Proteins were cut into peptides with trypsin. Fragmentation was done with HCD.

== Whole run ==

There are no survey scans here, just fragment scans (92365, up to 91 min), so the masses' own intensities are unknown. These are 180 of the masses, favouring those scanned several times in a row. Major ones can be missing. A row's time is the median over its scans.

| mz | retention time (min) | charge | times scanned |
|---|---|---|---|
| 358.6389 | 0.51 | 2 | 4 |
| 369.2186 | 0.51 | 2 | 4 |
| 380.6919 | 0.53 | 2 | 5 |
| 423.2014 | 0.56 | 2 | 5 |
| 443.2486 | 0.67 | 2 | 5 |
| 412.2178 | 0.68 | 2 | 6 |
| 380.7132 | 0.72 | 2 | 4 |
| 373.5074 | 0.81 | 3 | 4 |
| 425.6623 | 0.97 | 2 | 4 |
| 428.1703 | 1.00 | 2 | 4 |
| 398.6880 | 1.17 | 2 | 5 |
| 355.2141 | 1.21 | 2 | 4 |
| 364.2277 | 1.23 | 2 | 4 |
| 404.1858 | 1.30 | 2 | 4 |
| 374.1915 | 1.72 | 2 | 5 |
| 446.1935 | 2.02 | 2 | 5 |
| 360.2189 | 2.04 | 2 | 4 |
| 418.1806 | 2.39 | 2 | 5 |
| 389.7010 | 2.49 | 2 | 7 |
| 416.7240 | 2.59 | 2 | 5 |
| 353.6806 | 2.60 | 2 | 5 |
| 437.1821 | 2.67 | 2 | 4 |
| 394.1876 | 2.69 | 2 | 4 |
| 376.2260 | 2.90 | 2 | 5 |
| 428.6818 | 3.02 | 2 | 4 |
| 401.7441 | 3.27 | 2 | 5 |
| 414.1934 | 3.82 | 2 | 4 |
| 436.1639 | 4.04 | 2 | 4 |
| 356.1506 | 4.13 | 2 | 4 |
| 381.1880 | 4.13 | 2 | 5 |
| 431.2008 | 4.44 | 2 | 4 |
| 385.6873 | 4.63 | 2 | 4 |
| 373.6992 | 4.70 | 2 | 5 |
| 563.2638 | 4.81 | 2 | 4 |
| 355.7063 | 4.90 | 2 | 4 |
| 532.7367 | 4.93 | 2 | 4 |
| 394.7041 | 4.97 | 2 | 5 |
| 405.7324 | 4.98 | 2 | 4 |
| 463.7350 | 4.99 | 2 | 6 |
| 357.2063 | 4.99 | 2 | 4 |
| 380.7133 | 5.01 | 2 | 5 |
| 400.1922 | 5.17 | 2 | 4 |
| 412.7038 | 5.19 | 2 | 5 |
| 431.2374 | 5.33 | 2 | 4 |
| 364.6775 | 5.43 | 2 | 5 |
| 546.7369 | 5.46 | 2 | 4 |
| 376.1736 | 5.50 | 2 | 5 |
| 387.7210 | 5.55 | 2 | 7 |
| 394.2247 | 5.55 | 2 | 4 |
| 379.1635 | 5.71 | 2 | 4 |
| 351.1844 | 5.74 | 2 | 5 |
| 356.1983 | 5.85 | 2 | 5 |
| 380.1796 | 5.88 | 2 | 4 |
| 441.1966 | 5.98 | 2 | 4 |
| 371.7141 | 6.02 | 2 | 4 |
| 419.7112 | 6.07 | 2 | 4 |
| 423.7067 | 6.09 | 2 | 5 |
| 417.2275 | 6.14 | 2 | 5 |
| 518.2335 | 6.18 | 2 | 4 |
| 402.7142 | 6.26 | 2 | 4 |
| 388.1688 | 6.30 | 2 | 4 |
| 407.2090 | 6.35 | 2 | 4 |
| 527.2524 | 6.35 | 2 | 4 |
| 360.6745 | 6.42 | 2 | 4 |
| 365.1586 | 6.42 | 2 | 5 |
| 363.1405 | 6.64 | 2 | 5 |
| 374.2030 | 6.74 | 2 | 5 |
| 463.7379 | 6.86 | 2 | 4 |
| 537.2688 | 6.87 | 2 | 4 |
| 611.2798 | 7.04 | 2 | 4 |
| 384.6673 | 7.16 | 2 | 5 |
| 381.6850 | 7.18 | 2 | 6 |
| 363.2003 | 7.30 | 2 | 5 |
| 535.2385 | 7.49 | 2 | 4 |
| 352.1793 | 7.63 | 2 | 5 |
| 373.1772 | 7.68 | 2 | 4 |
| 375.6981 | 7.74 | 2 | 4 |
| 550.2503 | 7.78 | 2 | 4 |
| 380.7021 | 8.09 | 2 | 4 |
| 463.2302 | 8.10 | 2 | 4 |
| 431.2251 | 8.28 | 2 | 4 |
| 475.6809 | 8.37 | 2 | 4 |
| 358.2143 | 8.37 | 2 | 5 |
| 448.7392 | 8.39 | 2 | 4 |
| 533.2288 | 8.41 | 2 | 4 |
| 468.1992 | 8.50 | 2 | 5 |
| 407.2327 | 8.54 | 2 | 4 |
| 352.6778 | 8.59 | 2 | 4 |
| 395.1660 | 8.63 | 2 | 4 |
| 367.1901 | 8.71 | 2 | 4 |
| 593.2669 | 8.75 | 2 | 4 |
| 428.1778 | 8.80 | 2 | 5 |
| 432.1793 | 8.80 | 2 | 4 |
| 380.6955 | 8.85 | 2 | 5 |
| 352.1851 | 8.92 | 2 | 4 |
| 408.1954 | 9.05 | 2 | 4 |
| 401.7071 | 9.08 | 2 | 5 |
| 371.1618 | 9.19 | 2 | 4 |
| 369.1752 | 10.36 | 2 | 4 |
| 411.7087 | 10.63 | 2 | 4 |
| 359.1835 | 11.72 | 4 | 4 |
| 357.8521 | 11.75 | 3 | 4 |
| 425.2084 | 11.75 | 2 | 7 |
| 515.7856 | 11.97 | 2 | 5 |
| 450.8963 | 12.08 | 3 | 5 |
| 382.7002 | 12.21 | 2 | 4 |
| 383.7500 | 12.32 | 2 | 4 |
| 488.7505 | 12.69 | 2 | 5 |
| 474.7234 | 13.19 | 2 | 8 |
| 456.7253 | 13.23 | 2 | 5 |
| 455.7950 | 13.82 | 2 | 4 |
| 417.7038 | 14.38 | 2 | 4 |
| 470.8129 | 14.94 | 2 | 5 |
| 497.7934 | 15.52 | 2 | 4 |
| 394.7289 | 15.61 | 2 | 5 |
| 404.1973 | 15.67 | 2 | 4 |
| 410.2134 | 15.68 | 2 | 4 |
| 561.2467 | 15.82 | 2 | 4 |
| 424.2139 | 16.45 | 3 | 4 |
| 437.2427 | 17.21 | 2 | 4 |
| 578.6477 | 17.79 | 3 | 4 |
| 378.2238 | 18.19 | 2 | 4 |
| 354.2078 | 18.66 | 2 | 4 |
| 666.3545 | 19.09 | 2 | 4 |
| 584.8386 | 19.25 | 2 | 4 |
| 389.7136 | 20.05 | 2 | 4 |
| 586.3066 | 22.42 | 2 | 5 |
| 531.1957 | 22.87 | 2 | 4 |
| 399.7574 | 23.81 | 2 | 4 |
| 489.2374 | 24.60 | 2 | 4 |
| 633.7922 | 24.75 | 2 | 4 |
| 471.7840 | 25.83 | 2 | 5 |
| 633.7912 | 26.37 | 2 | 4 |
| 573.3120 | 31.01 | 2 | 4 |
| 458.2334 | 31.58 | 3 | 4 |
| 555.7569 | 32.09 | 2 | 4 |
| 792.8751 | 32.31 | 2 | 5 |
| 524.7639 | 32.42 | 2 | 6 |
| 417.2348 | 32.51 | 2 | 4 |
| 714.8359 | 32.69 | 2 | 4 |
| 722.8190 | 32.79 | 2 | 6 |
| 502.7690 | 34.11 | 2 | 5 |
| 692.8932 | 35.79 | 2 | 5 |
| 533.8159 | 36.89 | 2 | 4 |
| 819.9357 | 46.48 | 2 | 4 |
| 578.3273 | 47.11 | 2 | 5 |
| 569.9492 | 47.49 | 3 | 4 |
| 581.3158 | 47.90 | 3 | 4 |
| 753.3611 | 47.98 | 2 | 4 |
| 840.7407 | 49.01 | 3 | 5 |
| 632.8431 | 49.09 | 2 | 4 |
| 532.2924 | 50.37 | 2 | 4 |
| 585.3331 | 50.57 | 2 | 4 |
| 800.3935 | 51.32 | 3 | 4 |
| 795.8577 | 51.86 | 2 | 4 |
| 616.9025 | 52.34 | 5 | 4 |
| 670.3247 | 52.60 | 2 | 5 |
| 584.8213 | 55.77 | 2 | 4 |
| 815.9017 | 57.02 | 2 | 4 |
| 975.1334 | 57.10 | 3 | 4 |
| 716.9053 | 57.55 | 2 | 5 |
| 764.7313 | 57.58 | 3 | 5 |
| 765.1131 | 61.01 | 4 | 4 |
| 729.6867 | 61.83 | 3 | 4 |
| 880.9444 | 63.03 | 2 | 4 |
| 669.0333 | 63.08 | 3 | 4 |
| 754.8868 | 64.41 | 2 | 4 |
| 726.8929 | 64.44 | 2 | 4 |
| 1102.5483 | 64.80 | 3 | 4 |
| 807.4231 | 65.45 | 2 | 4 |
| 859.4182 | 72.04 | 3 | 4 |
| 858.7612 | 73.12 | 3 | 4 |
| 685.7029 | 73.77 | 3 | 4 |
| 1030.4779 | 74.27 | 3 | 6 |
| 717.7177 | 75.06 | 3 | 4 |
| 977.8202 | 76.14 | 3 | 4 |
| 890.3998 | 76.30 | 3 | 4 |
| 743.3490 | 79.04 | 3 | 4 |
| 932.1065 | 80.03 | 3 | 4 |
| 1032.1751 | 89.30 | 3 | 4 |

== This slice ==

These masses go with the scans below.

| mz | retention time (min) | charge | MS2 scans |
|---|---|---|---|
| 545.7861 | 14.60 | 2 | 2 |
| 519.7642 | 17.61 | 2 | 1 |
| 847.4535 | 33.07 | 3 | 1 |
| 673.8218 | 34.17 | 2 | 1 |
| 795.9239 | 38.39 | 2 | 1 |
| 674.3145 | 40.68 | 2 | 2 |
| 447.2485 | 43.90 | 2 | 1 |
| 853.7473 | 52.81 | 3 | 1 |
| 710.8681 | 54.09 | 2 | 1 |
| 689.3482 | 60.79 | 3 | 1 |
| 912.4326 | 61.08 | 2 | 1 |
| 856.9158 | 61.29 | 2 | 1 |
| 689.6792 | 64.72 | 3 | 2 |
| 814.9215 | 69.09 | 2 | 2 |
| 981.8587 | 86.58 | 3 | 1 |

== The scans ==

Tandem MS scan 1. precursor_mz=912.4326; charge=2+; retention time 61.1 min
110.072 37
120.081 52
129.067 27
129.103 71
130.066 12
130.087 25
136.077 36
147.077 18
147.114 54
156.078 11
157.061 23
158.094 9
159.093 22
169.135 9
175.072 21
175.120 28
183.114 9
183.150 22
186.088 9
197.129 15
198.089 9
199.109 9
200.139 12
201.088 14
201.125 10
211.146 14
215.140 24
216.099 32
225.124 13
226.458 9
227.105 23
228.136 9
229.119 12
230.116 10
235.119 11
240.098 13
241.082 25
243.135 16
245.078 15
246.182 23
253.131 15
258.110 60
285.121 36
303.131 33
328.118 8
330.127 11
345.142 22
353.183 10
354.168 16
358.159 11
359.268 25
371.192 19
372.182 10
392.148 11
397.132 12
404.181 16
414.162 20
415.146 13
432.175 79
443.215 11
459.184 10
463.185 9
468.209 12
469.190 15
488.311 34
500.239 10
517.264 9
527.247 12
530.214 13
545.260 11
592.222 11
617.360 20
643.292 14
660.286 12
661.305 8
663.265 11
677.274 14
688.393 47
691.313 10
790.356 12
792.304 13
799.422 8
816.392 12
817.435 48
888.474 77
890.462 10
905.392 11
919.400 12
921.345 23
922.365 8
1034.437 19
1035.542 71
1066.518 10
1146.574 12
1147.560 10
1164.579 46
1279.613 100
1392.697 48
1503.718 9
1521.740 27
Putative IDs:
* SSQELDEFAEAEELVK, 0.99
Explained peaks: 147.114 y1 | 246.182 y2 | 359.268 y3 | 488.311 y4 | 688.393 y6 | 817.435 y7 | 888.474 y8 | 1035.542 y9 | 1164.579 y10 | 1279.613 y11 | 1392.697 y12 | 1521.740 y13 | 175.072 b2 | 303.131 b3 | 432.175 b4 | 545.260 b5 | 660.286 b6 | 129.103 y1-H2O | 130.087 y1-NH3 | 799.422 y7-H2O | 1146.574 y10-H2O | 1147.560 y10-NH3 | 1503.718 y13-H2O | 816.392 y14-H2O^2 | 157.061 b2-H2O | 285.121 b3-H2O | 414.162 b4-H2O | 415.146 b4-NH3 | 527.247 b5-H2O | 147.077 a2 | 404.181 a4 | 517.264 a5 | 198.089 SQ-H2O internal | 201.088 AE internal | 201.125 LD-CO internal | 215.140 EL-CO internal | 216.099 SQ internal | 225.124 EL-H2O internal | 229.119 LD internal | 230.116 QE-CO internal | 240.098 QE-H2O internal | 243.135 EL internal | 245.078 DE internal | 258.110 QE internal | 345.142 SQE internal | 353.183 QEL-H2O internal | 354.168 EEL-H2O internal | 371.192 QEL internal | 372.182 EEL internal | 392.148 DEF internal | 443.215 AEEL internal | 463.185 DEFA internal | 120.081 immonium F

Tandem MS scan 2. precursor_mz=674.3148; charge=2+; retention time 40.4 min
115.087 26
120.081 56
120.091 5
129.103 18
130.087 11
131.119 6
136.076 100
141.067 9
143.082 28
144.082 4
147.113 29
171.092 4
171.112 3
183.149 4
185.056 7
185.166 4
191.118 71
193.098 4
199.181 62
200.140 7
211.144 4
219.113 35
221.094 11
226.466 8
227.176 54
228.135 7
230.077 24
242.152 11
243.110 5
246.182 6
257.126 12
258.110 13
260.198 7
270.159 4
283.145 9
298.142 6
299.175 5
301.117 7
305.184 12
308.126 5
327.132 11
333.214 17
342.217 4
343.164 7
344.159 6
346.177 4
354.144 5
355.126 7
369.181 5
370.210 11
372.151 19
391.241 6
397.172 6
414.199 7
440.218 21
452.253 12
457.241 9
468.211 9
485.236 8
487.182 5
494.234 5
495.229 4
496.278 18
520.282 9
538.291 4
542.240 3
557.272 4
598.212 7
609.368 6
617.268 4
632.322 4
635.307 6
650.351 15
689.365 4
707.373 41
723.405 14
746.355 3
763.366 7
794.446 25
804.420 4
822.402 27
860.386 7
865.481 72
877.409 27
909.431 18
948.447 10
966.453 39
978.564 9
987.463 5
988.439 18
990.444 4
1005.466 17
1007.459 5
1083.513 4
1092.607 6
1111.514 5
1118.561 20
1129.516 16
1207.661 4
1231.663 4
Putative IDs:
* AFYGSN(deam)GPTFGTK, 0.99
Explained peaks: 147.113 y1 | 305.184 y3 | 452.253 y4 | 650.351 y6 | 707.373 y7 | 822.402 y8 | 909.431 y9 | 966.453 y10 | 1129.516 y11 | 219.113 b2 | 129.103 y1-H2O | 130.087 y1-NH3 | 689.365 y7-H2O | 948.447 y10-H2O | 1111.514 y11-H2O | 191.118 a2 | 308.126 YGS internal | 346.177 PTF internal | 120.081 immonium F | 136.076 immonium Y

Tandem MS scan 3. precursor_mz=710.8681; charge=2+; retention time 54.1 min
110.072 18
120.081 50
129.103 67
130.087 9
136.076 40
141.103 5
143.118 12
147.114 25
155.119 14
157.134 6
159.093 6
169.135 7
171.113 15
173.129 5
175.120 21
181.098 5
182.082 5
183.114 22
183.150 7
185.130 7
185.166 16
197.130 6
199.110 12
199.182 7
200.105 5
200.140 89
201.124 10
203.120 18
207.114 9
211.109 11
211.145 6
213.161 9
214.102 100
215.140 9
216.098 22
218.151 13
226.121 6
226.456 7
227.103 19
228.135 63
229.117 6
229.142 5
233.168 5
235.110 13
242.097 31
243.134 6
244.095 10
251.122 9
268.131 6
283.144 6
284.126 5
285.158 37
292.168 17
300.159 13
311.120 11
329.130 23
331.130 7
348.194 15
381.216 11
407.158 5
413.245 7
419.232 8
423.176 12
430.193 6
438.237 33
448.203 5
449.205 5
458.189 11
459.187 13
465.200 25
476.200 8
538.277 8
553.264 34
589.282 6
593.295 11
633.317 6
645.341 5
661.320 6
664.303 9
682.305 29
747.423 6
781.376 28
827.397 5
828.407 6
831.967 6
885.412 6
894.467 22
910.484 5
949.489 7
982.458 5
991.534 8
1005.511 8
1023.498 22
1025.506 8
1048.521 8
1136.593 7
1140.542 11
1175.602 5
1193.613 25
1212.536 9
Putative IDs:
* NLGLELVEN(deam)GYAK, 0.99
Explained peaks: 147.114 y1 | 218.151 y2 | 381.216 y3 | 438.237 y4 | 553.264 y5 | 682.305 y6 | 781.376 y7 | 894.467 y8 | 1023.498 y9 | 1136.593 y10 | 1193.613 y11 | 228.135 b2 | 285.158 b3 | 129.103 y1-H2O | 130.087 y1-NH3 | 201.124 y2-NH3 | 664.303 y6-H2O | 1175.602 y11-H2O | 645.341 y12-NH3^2 | 211.109 b2-NH3 | 268.131 b3-NH3 | 200.140 a2 | 300.159 GLE internal | 407.158 N(deam)GYA internal | 413.245 LGLE internal | 136.076 immonium Y

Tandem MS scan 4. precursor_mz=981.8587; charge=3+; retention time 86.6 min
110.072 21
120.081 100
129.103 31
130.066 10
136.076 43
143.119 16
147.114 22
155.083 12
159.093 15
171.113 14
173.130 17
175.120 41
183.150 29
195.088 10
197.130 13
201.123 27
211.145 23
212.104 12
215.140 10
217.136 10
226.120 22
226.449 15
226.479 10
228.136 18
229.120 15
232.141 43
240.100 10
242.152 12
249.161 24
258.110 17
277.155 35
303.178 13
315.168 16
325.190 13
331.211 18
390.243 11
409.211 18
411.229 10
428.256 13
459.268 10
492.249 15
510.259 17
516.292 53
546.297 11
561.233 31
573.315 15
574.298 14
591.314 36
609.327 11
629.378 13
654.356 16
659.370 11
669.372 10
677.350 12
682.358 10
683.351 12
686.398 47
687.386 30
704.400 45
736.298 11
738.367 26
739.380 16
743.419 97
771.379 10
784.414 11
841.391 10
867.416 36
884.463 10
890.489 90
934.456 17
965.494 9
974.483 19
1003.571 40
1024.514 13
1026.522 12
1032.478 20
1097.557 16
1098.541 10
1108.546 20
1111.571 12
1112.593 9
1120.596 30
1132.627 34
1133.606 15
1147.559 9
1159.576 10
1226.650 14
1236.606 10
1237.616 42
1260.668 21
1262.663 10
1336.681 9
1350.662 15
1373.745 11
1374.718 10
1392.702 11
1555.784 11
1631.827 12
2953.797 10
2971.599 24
Putative IDs:
* IYISNLPPDVTVEELQELFGGIGQVGR, 0.90
Explained peaks: 175.120 y1 | 232.141 y2 | 331.211 y3 | 459.268 y4 | 516.292 y5 | 629.378 y6 | 686.398 y7 | 743.419 y8 | 890.489 y9 | 1003.571 y10 | 1132.627 y11 | 1260.668 y12 | 1373.745 y13 | 687.386 y13^2 | 1631.827 y15 | 1120.596 y21^2 | 277.155 b2 | 390.243 b3 | 591.314 b5 | 704.400 b6 | 1112.593 b10 | 669.372 y7-NH3 | 1111.571 y21-H2O^2 | 574.298 b5-NH3 | 784.414 b7-NH3 | 249.161 a2 | 143.119 GI-CO internal | 171.113 GI internal | 173.130 IS-CO internal | 183.150 LP-CO internal | 201.123 IS internal | 211.145 LP internal | 228.136 NL internal | 229.120 VE internal | 240.100 QE-H2O internal | 242.152 LQ internal | 258.110 QE internal | 315.168 ISN internal | 325.190 NLP internal | 409.211 PPDV internal | 510.259 PPDVT internal | 609.327 PPDVTV internal | 120.081 immonium F | 136.076 immonium Y

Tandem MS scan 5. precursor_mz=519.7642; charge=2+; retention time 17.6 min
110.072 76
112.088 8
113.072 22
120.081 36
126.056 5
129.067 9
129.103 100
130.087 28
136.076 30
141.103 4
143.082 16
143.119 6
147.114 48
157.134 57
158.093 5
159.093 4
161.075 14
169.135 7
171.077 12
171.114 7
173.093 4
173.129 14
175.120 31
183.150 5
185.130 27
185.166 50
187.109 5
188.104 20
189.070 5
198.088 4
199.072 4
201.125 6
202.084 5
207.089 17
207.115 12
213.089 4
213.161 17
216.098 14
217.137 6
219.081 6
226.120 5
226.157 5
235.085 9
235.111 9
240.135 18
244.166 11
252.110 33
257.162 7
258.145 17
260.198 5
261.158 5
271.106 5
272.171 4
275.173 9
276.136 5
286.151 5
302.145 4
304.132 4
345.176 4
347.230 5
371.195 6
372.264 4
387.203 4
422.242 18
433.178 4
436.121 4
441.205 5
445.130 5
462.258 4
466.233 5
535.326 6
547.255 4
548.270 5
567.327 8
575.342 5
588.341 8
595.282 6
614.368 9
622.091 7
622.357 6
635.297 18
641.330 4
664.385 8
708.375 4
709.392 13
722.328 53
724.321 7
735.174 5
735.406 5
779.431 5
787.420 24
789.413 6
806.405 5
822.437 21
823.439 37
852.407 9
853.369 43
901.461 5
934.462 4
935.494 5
Putative IDs:
* HNPDLDSLK, 0.99
Explained peaks: 147.114 y1 | 260.198 y2 | 347.230 y3 | 462.258 y4 | 575.342 y5 | 787.420 y7 | 901.461 y8 | 252.110 b2 | 129.103 y1-H2O | 130.087 y1-NH3 | 235.085 b2-NH3 | 110.072 immonium H

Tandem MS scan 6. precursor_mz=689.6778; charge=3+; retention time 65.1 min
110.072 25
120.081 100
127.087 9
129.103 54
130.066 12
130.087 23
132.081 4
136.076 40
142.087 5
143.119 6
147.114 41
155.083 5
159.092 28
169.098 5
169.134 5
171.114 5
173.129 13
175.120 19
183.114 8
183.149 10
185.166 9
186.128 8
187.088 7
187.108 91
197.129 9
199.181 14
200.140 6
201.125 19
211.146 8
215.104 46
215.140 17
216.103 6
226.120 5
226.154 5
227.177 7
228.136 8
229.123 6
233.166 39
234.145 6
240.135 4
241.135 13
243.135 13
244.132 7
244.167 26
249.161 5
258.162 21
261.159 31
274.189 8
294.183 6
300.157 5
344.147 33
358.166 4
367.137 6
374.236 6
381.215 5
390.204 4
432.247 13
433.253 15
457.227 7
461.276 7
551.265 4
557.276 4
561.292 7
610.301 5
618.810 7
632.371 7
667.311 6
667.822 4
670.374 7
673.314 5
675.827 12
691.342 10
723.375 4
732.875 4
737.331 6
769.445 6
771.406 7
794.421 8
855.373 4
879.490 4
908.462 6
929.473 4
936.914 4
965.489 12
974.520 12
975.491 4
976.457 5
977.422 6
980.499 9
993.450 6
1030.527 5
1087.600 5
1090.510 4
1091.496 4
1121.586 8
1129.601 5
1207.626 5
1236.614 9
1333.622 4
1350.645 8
Putative IDs:
* DVELFINN(deam)GVGHSFYLNK, 0.98
Explained peaks: 147.114 y1 | 261.159 y2 | 374.236 y3 | 771.406 y6 | 908.462 y7 | 965.489 y8 | 1121.586 y10 | 561.292 y10^2 | 1236.614 y11 | 618.810 y11^2 | 1350.645 y12 | 675.827 y12^2 | 215.104 b2 | 344.147 b3 | 457.227 b4 | 129.103 y1-H2O | 130.087 y1-NH3 | 244.132 y2-NH3 | 610.301 y11-NH3^2 | 1333.622 y12-NH3 | 667.311 y12-NH3^2 | 723.375 y13-H2O^2 | 187.108 a2 | 200.140 IN-CO internal | 215.140 EL-CO internal | 228.136 IN internal | 243.135 EL internal | 390.204 ELF internal | 110.072 immonium H | 120.081 immonium F | 136.076 immonium Y

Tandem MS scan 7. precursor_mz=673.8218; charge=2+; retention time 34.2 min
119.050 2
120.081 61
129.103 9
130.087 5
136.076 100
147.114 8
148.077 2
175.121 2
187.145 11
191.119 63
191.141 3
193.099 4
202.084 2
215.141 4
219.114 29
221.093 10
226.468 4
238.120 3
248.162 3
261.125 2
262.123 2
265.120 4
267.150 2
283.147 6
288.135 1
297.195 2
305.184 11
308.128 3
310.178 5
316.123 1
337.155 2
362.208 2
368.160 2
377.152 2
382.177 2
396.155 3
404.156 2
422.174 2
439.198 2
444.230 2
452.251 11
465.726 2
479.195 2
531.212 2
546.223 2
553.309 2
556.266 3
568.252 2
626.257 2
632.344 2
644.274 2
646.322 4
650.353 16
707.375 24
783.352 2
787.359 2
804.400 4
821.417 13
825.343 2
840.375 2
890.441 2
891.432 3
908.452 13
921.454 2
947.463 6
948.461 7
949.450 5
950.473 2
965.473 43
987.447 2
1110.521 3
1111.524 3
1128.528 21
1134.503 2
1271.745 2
Compared with scan 2, the neutral mass is about 0.99 Da lighter. The peaks in common include that scan's b2, y1, y3, y4, y6 and y7. Moved by the same mass: that scan's y8 to 821.417, y9 to 908.452, y10 to 965.473, y11 to 1128.528.
Putative IDs:
* AFYGSNGPTFGTK, 0.99
Explained peaks: 147.114 y1 | 248.162 y2 | 305.184 y3 | 452.251 y4 | 650.353 y6 | 707.375 y7 | 821.417 y8 | 908.452 y9 | 965.473 y10 | 1128.528 y11 | 219.114 b2 | 382.177 b3 | 439.198 b4 | 129.103 y1-H2O | 130.087 y1-NH3 | 632.344 y6-H2O | 804.400 y8-NH3 | 890.441 y9-H2O | 891.432 y9-NH3 | 947.463 y10-H2O | 1110.521 y11-H2O | 191.119 a2 | 193.099 YG-CO internal | 202.084 SN internal | 221.093 YG internal | 308.128 YGS internal | 368.160 FYG internal | 120.081 immonium F | 136.076 immonium Y | 1111.524 y11-H2O+i

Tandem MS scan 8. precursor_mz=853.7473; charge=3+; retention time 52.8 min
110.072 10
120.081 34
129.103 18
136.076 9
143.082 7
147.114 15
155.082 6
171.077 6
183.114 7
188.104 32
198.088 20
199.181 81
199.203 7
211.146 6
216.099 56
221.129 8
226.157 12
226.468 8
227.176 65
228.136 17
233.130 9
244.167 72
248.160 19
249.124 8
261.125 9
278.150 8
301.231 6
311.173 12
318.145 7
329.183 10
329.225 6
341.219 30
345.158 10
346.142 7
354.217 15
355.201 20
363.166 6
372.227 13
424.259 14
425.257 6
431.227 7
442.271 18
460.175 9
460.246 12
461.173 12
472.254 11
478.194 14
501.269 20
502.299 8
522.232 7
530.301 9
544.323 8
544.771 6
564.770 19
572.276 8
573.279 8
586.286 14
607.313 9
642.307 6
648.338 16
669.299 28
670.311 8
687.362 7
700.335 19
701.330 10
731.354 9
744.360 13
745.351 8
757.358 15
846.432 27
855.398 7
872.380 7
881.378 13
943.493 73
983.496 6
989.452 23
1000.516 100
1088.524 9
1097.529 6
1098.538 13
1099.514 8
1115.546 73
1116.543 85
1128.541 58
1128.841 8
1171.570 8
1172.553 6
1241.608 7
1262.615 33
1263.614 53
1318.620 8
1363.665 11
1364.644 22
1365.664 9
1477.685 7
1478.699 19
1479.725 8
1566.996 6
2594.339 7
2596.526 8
Putative IDs:
* YPIGVASEGDVTELPGTEHFPDTK, 0.99
Explained peaks: 147.114 y1 | 248.160 y2 | 460.246 y4 | 607.313 y5 | 744.360 y6 | 1128.541 y10 | 564.770 y10^2 | 1241.608 y11 | 261.125 b2 | 431.227 b4 | 530.301 b5 | 989.452 b10 | 1088.524 b11 | 1318.620 b13 | 129.103 y1-H2O | 855.398 y7-H2O | 1171.570 b12-H2O | 233.130 a2 | 110.072 immonium H | 120.081 immonium F | 136.076 immonium Y

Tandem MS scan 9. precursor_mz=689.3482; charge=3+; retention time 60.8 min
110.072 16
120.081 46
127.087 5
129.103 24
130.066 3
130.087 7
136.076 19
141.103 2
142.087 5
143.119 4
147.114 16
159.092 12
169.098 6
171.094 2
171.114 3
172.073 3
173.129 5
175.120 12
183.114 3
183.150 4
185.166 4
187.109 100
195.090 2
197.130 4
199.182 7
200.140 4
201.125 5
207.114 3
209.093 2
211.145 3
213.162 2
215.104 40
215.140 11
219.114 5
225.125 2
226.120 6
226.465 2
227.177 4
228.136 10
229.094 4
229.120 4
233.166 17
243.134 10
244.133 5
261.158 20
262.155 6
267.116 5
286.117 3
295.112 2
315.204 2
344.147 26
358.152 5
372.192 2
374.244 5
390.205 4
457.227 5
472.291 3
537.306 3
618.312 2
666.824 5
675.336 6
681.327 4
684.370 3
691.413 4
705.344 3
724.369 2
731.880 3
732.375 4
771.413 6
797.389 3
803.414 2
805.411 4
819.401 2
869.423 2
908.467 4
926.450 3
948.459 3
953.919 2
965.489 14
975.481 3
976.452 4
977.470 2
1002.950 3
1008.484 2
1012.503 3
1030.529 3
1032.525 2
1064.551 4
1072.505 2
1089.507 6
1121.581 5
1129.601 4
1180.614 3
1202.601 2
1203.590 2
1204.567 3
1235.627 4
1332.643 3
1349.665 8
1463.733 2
Compared with scan 6, the neutral mass is about 0.99 Da lighter. Shared peaks include that scan's b4, y1, y2, y3, y6, y7, y8 and y10. Shifted by that mass, divided by the ion's charge: that scan's y11 to 1235.627, y11^2 to 618.312, y12 to 1349.665, y12^2 to 675.336.
Putative IDs:
* DVELFINNGVGHSFYLNK, 0.99
Explained peaks: 147.114 y1 | 261.158 y2 | 374.244 y3 | 537.306 y4 | 684.370 y5 | 771.413 y6 | 908.467 y7 | 965.489 y8 | 1064.551 y9 | 1121.581 y10 | 1235.627 y11 | 618.312 y11^2 | 1349.665 y12 | 675.336 y12^2 | 731.880 y13^2 | 805.411 y14^2 | 215.104 b2 | 344.147 b3 | 457.227 b4 | 129.103 y1-H2O | 130.087 y1-NH3 | 244.133 y2-NH3 | 948.459 y8-NH3 | 1332.643 y12-NH3 | 666.824 y12-NH3^2 | 187.109 a2 | 172.073 NG internal | 195.090 GH internal | 200.140 IN-CO internal | 201.125 VE-CO internal | 215.140 EL-CO internal | 225.125 EL-H2O internal | 228.136 IN internal | 229.094 NN internal | 229.120 VE internal | 243.134 EL internal | 286.117 NNG internal | 372.192 ELF-H2O internal | 390.205 ELF internal | 110.072 immonium H | 120.081 immonium F | 136.076 immonium Y | 732.375 y13^2+i

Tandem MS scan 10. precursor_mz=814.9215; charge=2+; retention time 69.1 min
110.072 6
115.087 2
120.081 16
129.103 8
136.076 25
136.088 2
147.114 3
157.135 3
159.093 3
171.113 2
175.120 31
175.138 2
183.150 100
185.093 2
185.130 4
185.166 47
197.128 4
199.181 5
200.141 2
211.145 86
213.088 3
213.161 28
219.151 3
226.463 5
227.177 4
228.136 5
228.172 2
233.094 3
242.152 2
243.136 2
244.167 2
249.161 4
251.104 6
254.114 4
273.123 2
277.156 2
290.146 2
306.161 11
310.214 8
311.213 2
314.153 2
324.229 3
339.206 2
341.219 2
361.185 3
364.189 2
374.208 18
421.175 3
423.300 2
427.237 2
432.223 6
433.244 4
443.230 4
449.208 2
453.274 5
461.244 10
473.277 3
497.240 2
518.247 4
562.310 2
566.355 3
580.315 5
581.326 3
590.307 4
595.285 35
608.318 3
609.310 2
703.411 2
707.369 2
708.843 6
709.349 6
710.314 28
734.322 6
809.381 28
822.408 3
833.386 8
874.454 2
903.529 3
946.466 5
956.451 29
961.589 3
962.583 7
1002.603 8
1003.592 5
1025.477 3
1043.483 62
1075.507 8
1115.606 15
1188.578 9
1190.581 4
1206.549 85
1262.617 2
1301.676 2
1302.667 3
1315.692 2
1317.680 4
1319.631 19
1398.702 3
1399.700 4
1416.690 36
Putative IDs:
* VIPLYSFVDYAADR, 0.99
Explained peaks: 175.120 y1 | 290.146 y2 | 361.185 y3 | 432.223 y4 | 595.285 y5 | 710.314 y6 | 809.381 y7 | 956.451 y8 | 1043.483 y9 | 1206.549 y10 | 1319.631 y11 | 1416.690 y12 | 708.843 y12^2 | 213.161 b2 | 310.214 b3 | 423.300 b4 | 273.123 y2-NH3 | 1025.477 y9-H2O | 185.166 a2 | 183.150 IP-CO internal | 211.145 IP internal | 233.094 YS-H2O internal | 249.161 LY-CO internal | 251.104 YS internal | 277.156 LY internal | 324.229 IPL internal | 364.189 LYS internal | 374.208 PLY internal | 421.175 DYAA internal | 449.208 SFVD internal | 461.244 PLYS internal | 497.240 YSFV internal | 120.081 immonium F | 136.076 immonium Y | 709.349 y12^2+i

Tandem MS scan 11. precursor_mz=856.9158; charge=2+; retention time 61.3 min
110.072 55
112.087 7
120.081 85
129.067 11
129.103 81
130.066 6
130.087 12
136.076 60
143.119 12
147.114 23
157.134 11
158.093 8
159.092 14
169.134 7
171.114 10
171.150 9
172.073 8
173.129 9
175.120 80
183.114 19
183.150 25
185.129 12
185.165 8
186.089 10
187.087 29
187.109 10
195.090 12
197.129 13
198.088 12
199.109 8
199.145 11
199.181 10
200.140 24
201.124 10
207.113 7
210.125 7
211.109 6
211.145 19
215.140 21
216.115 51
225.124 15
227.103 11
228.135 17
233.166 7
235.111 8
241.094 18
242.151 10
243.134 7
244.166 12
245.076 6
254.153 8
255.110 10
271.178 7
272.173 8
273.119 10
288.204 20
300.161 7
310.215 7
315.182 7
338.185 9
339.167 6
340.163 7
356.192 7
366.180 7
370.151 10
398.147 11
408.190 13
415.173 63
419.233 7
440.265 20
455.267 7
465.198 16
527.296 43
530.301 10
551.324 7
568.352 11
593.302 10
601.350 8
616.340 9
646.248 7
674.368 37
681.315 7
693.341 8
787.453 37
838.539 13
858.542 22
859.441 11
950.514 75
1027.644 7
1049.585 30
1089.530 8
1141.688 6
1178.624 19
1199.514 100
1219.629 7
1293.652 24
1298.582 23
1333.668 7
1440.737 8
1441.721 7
Putative IDs:
* AGGSFDEVYLFSPRPA, 0.99
Explained peaks: 187.109 y2 | 440.265 y4 | 527.296 y5 | 674.368 y6 | 787.453 y7 | 950.514 y8 | 1049.585 y9 | 1178.624 y10 | 1293.652 y11 | 1440.737 y12 | 129.067 b2 | 186.089 b3 | 273.119 b4 | 255.110 b4-H2O | 646.248 b7-H2O | 158.093 a3 | 112.087 immonium R-NH3 | 120.081 immonium F | 136.076 immonium Y

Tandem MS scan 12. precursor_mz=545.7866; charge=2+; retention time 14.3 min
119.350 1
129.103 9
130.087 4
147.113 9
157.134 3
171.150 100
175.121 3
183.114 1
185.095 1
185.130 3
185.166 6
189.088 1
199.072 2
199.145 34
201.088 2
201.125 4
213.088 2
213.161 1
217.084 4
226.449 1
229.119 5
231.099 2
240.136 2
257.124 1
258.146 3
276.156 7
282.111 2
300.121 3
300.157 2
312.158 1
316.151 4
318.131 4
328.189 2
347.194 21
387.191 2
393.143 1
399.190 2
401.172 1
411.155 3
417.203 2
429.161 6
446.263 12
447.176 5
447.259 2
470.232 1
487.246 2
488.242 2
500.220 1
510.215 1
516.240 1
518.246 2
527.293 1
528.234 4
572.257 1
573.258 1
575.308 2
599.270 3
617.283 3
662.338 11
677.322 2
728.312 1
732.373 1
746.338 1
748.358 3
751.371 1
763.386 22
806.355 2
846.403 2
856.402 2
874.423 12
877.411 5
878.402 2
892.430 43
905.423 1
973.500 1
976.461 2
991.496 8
Putative IDs:
* VVETSEVAEK, 0.99
Explained peaks: 147.113 y1 | 276.156 y2 | 347.194 y3 | 446.263 y4 | 575.308 y5 | 662.338 y6 | 763.386 y7 | 892.430 y8 | 991.496 y9 | 199.145 b2 | 328.189 b3 | 129.103 y1-H2O | 130.087 y1-NH3 | 258.146 y2-H2O | 874.423 y8-H2O | 487.246 y9-H2O^2 | 171.150 a2 | 189.088 TS internal | 199.072 SE-H2O internal | 201.088 AE internal | 201.125 VE-CO internal | 213.088 ET-H2O internal | 217.084 SE internal | 229.119 VE internal | 231.099 ET internal | 300.121 ETS-H2O internal | 300.157 EVA internal | 316.151 SEV internal | 318.131 ETS internal | 387.191 SEVA internal | 417.203 VETS internal | 447.176 ETSE internal

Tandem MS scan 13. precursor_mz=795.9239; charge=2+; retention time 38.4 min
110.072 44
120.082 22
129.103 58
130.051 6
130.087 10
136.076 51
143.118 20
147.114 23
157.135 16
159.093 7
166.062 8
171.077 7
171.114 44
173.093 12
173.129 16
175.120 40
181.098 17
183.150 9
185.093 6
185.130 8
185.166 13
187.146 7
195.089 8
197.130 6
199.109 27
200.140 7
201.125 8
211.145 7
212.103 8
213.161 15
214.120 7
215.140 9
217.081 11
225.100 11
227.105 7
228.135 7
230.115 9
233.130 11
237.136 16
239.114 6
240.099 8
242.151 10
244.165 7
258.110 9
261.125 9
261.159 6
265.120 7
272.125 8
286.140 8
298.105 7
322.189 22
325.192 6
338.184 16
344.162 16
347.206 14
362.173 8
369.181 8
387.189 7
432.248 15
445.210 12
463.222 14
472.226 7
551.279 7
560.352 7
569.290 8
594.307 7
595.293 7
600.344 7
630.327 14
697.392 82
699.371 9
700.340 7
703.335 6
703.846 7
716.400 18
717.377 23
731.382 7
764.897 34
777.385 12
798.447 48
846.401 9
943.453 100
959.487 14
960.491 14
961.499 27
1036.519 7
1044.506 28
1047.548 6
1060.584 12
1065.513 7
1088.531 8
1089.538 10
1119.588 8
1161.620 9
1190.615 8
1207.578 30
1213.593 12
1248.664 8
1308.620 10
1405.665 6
Putative IDs:
* LGATSTVYTPPDQLK, 0.99
Explained peaks: 147.114 y1 | 600.344 y5 | 697.392 y6 | 798.447 y7 | 961.499 y8 | 1060.584 y9 | 1161.620 y10 | 1248.664 y11 | 171.114 b2 | 242.151 b3 | 129.103 y1-H2O | 130.087 y1-NH3 | 325.192 b4-H2O | 143.118 a2 | 212.103 GAT-H2O internal | 230.115 GAT internal | 344.162 YTP-H2O internal | 362.173 YTP internal | 136.076 immonium Y
Further peaks fit a co-eluting peptide: ALPTYTPESPADATR, charge 2, m/z 795.39; its peaks: 175.120 y1 | 185.130 b2 | 347.206 y3 | 630.327 y6 | 846.401 y8 | 943.453 y9 | 1044.506 y10 | 1308.620 y12 | 1405.665 y13

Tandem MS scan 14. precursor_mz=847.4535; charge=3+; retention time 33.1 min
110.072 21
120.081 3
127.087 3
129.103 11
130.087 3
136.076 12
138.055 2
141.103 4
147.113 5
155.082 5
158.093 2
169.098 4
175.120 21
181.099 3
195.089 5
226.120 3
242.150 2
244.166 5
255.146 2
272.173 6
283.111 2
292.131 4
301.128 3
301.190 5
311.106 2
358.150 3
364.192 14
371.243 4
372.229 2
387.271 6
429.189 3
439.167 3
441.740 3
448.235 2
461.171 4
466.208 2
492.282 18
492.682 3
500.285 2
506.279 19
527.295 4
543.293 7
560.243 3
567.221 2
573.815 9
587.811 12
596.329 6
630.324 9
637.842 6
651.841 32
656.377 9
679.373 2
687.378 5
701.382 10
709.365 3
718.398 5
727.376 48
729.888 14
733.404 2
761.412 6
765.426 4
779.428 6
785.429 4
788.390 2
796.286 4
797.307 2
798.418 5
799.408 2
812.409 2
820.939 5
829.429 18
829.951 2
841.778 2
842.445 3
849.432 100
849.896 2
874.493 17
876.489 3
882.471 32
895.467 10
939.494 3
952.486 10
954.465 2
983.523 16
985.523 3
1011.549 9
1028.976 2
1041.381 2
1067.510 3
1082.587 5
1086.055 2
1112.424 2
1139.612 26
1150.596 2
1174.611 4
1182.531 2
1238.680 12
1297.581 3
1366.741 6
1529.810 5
Putative IDs:
* LQERPHLHYQVGVTPEGVEVPR, 0.99
Explained peaks: 175.120 y1 | 272.173 y2 | 371.243 y3 | 500.285 y4 | 656.377 y6 | 785.429 y7 | 882.471 y8 | 441.740 y8^2 | 983.523 y9 | 1082.587 y10 | 1139.612 y11 | 1238.680 y12 | 1366.741 y13 | 1529.810 y14 | 242.150 b2 | 527.295 b4 | 761.412 b6 | 874.493 b7 | 1011.549 b8 | 506.279 b8^2 | 1174.611 b9 | 587.811 b9^2 | 651.841 b10^2 | 701.382 b11^2 | 729.888 b12^2 | 779.428 b13^2 | 829.951 b14^2 | 158.093 y1-NH3 | 255.146 y2-NH3 | 820.939 b14-H2O^2 | 841.778 precursor-NH3^3 | 292.131 YQ internal | 301.128 HY internal | 429.189 HYQ internal | 110.072 immonium H | 136.076 immonium Y

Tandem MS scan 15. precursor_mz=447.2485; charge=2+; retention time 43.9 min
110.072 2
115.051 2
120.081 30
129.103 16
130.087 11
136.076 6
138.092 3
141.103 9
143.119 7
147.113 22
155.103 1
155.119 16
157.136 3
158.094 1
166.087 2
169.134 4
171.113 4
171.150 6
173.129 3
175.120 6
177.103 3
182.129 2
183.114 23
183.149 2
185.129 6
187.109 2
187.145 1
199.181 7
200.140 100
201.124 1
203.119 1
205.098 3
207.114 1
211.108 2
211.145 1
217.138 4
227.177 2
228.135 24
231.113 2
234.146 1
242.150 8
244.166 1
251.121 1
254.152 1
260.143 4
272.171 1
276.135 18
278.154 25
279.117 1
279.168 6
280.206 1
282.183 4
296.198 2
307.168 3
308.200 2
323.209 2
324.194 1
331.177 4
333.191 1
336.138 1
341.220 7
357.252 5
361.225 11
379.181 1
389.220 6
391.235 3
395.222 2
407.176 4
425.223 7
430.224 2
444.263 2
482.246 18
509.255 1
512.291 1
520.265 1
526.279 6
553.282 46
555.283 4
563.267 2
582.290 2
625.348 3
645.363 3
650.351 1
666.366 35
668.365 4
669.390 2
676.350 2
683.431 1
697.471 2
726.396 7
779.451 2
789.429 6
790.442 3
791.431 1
Putative IDs:
* NLIAGFMK, 0.99
Explained peaks: 147.113 y1 | 278.154 y2 | 425.223 y3 | 482.246 y4 | 553.282 y5 | 666.366 y6 | 779.451 y7 | 228.135 b2 | 341.220 b3 | 129.103 y1-H2O | 130.087 y1-NH3 | 260.143 y2-H2O | 211.108 b2-NH3 | 323.209 b3-H2O | 324.194 b3-NH3 | 200.140 a2 | 157.136 IA-CO internal | 177.103 GF-CO internal | 185.129 IA internal | 199.181 LI-CO internal | 205.098 GF internal | 227.177 LI internal | 242.150 IAG internal | 251.121 FM-CO internal | 276.135 AGF internal | 279.117 FM internal | 336.138 GFM internal | 389.220 IAGF internal | 407.176 AGFM internal | 120.081 immonium F

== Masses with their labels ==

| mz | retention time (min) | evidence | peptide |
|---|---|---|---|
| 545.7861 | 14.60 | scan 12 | VVETSEVAEK |
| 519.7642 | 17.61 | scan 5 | HNPDLDSLK |
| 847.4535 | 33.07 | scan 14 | LQERPHLHYQVGVTPEGVEVPR |
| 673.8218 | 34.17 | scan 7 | AFYGSNGPTFGTK |
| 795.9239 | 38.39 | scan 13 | LGATSTVYTPPDQLK |
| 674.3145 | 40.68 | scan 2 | AFYGSN(deam)GPTFGTK |
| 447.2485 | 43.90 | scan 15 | NLIAGFMK |
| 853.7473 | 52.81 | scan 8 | YPIGVASEGDVTELPGTEHFPDTK |
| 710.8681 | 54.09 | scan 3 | NLGLELVEN(deam)GYAK |
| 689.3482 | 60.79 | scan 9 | DVELFINNGVGHSFYLNK |
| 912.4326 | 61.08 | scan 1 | SSQELDEFAEAEELVK |
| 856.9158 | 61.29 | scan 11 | AGGSFDEVYLFSPRPA |
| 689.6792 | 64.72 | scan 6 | DVELFINN(deam)GVGHSFYLNK |
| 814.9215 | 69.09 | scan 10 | VIPLYSFVDYAADR |
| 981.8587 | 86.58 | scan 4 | IYISNLPPDVTVEELQELFGGIGQVGR |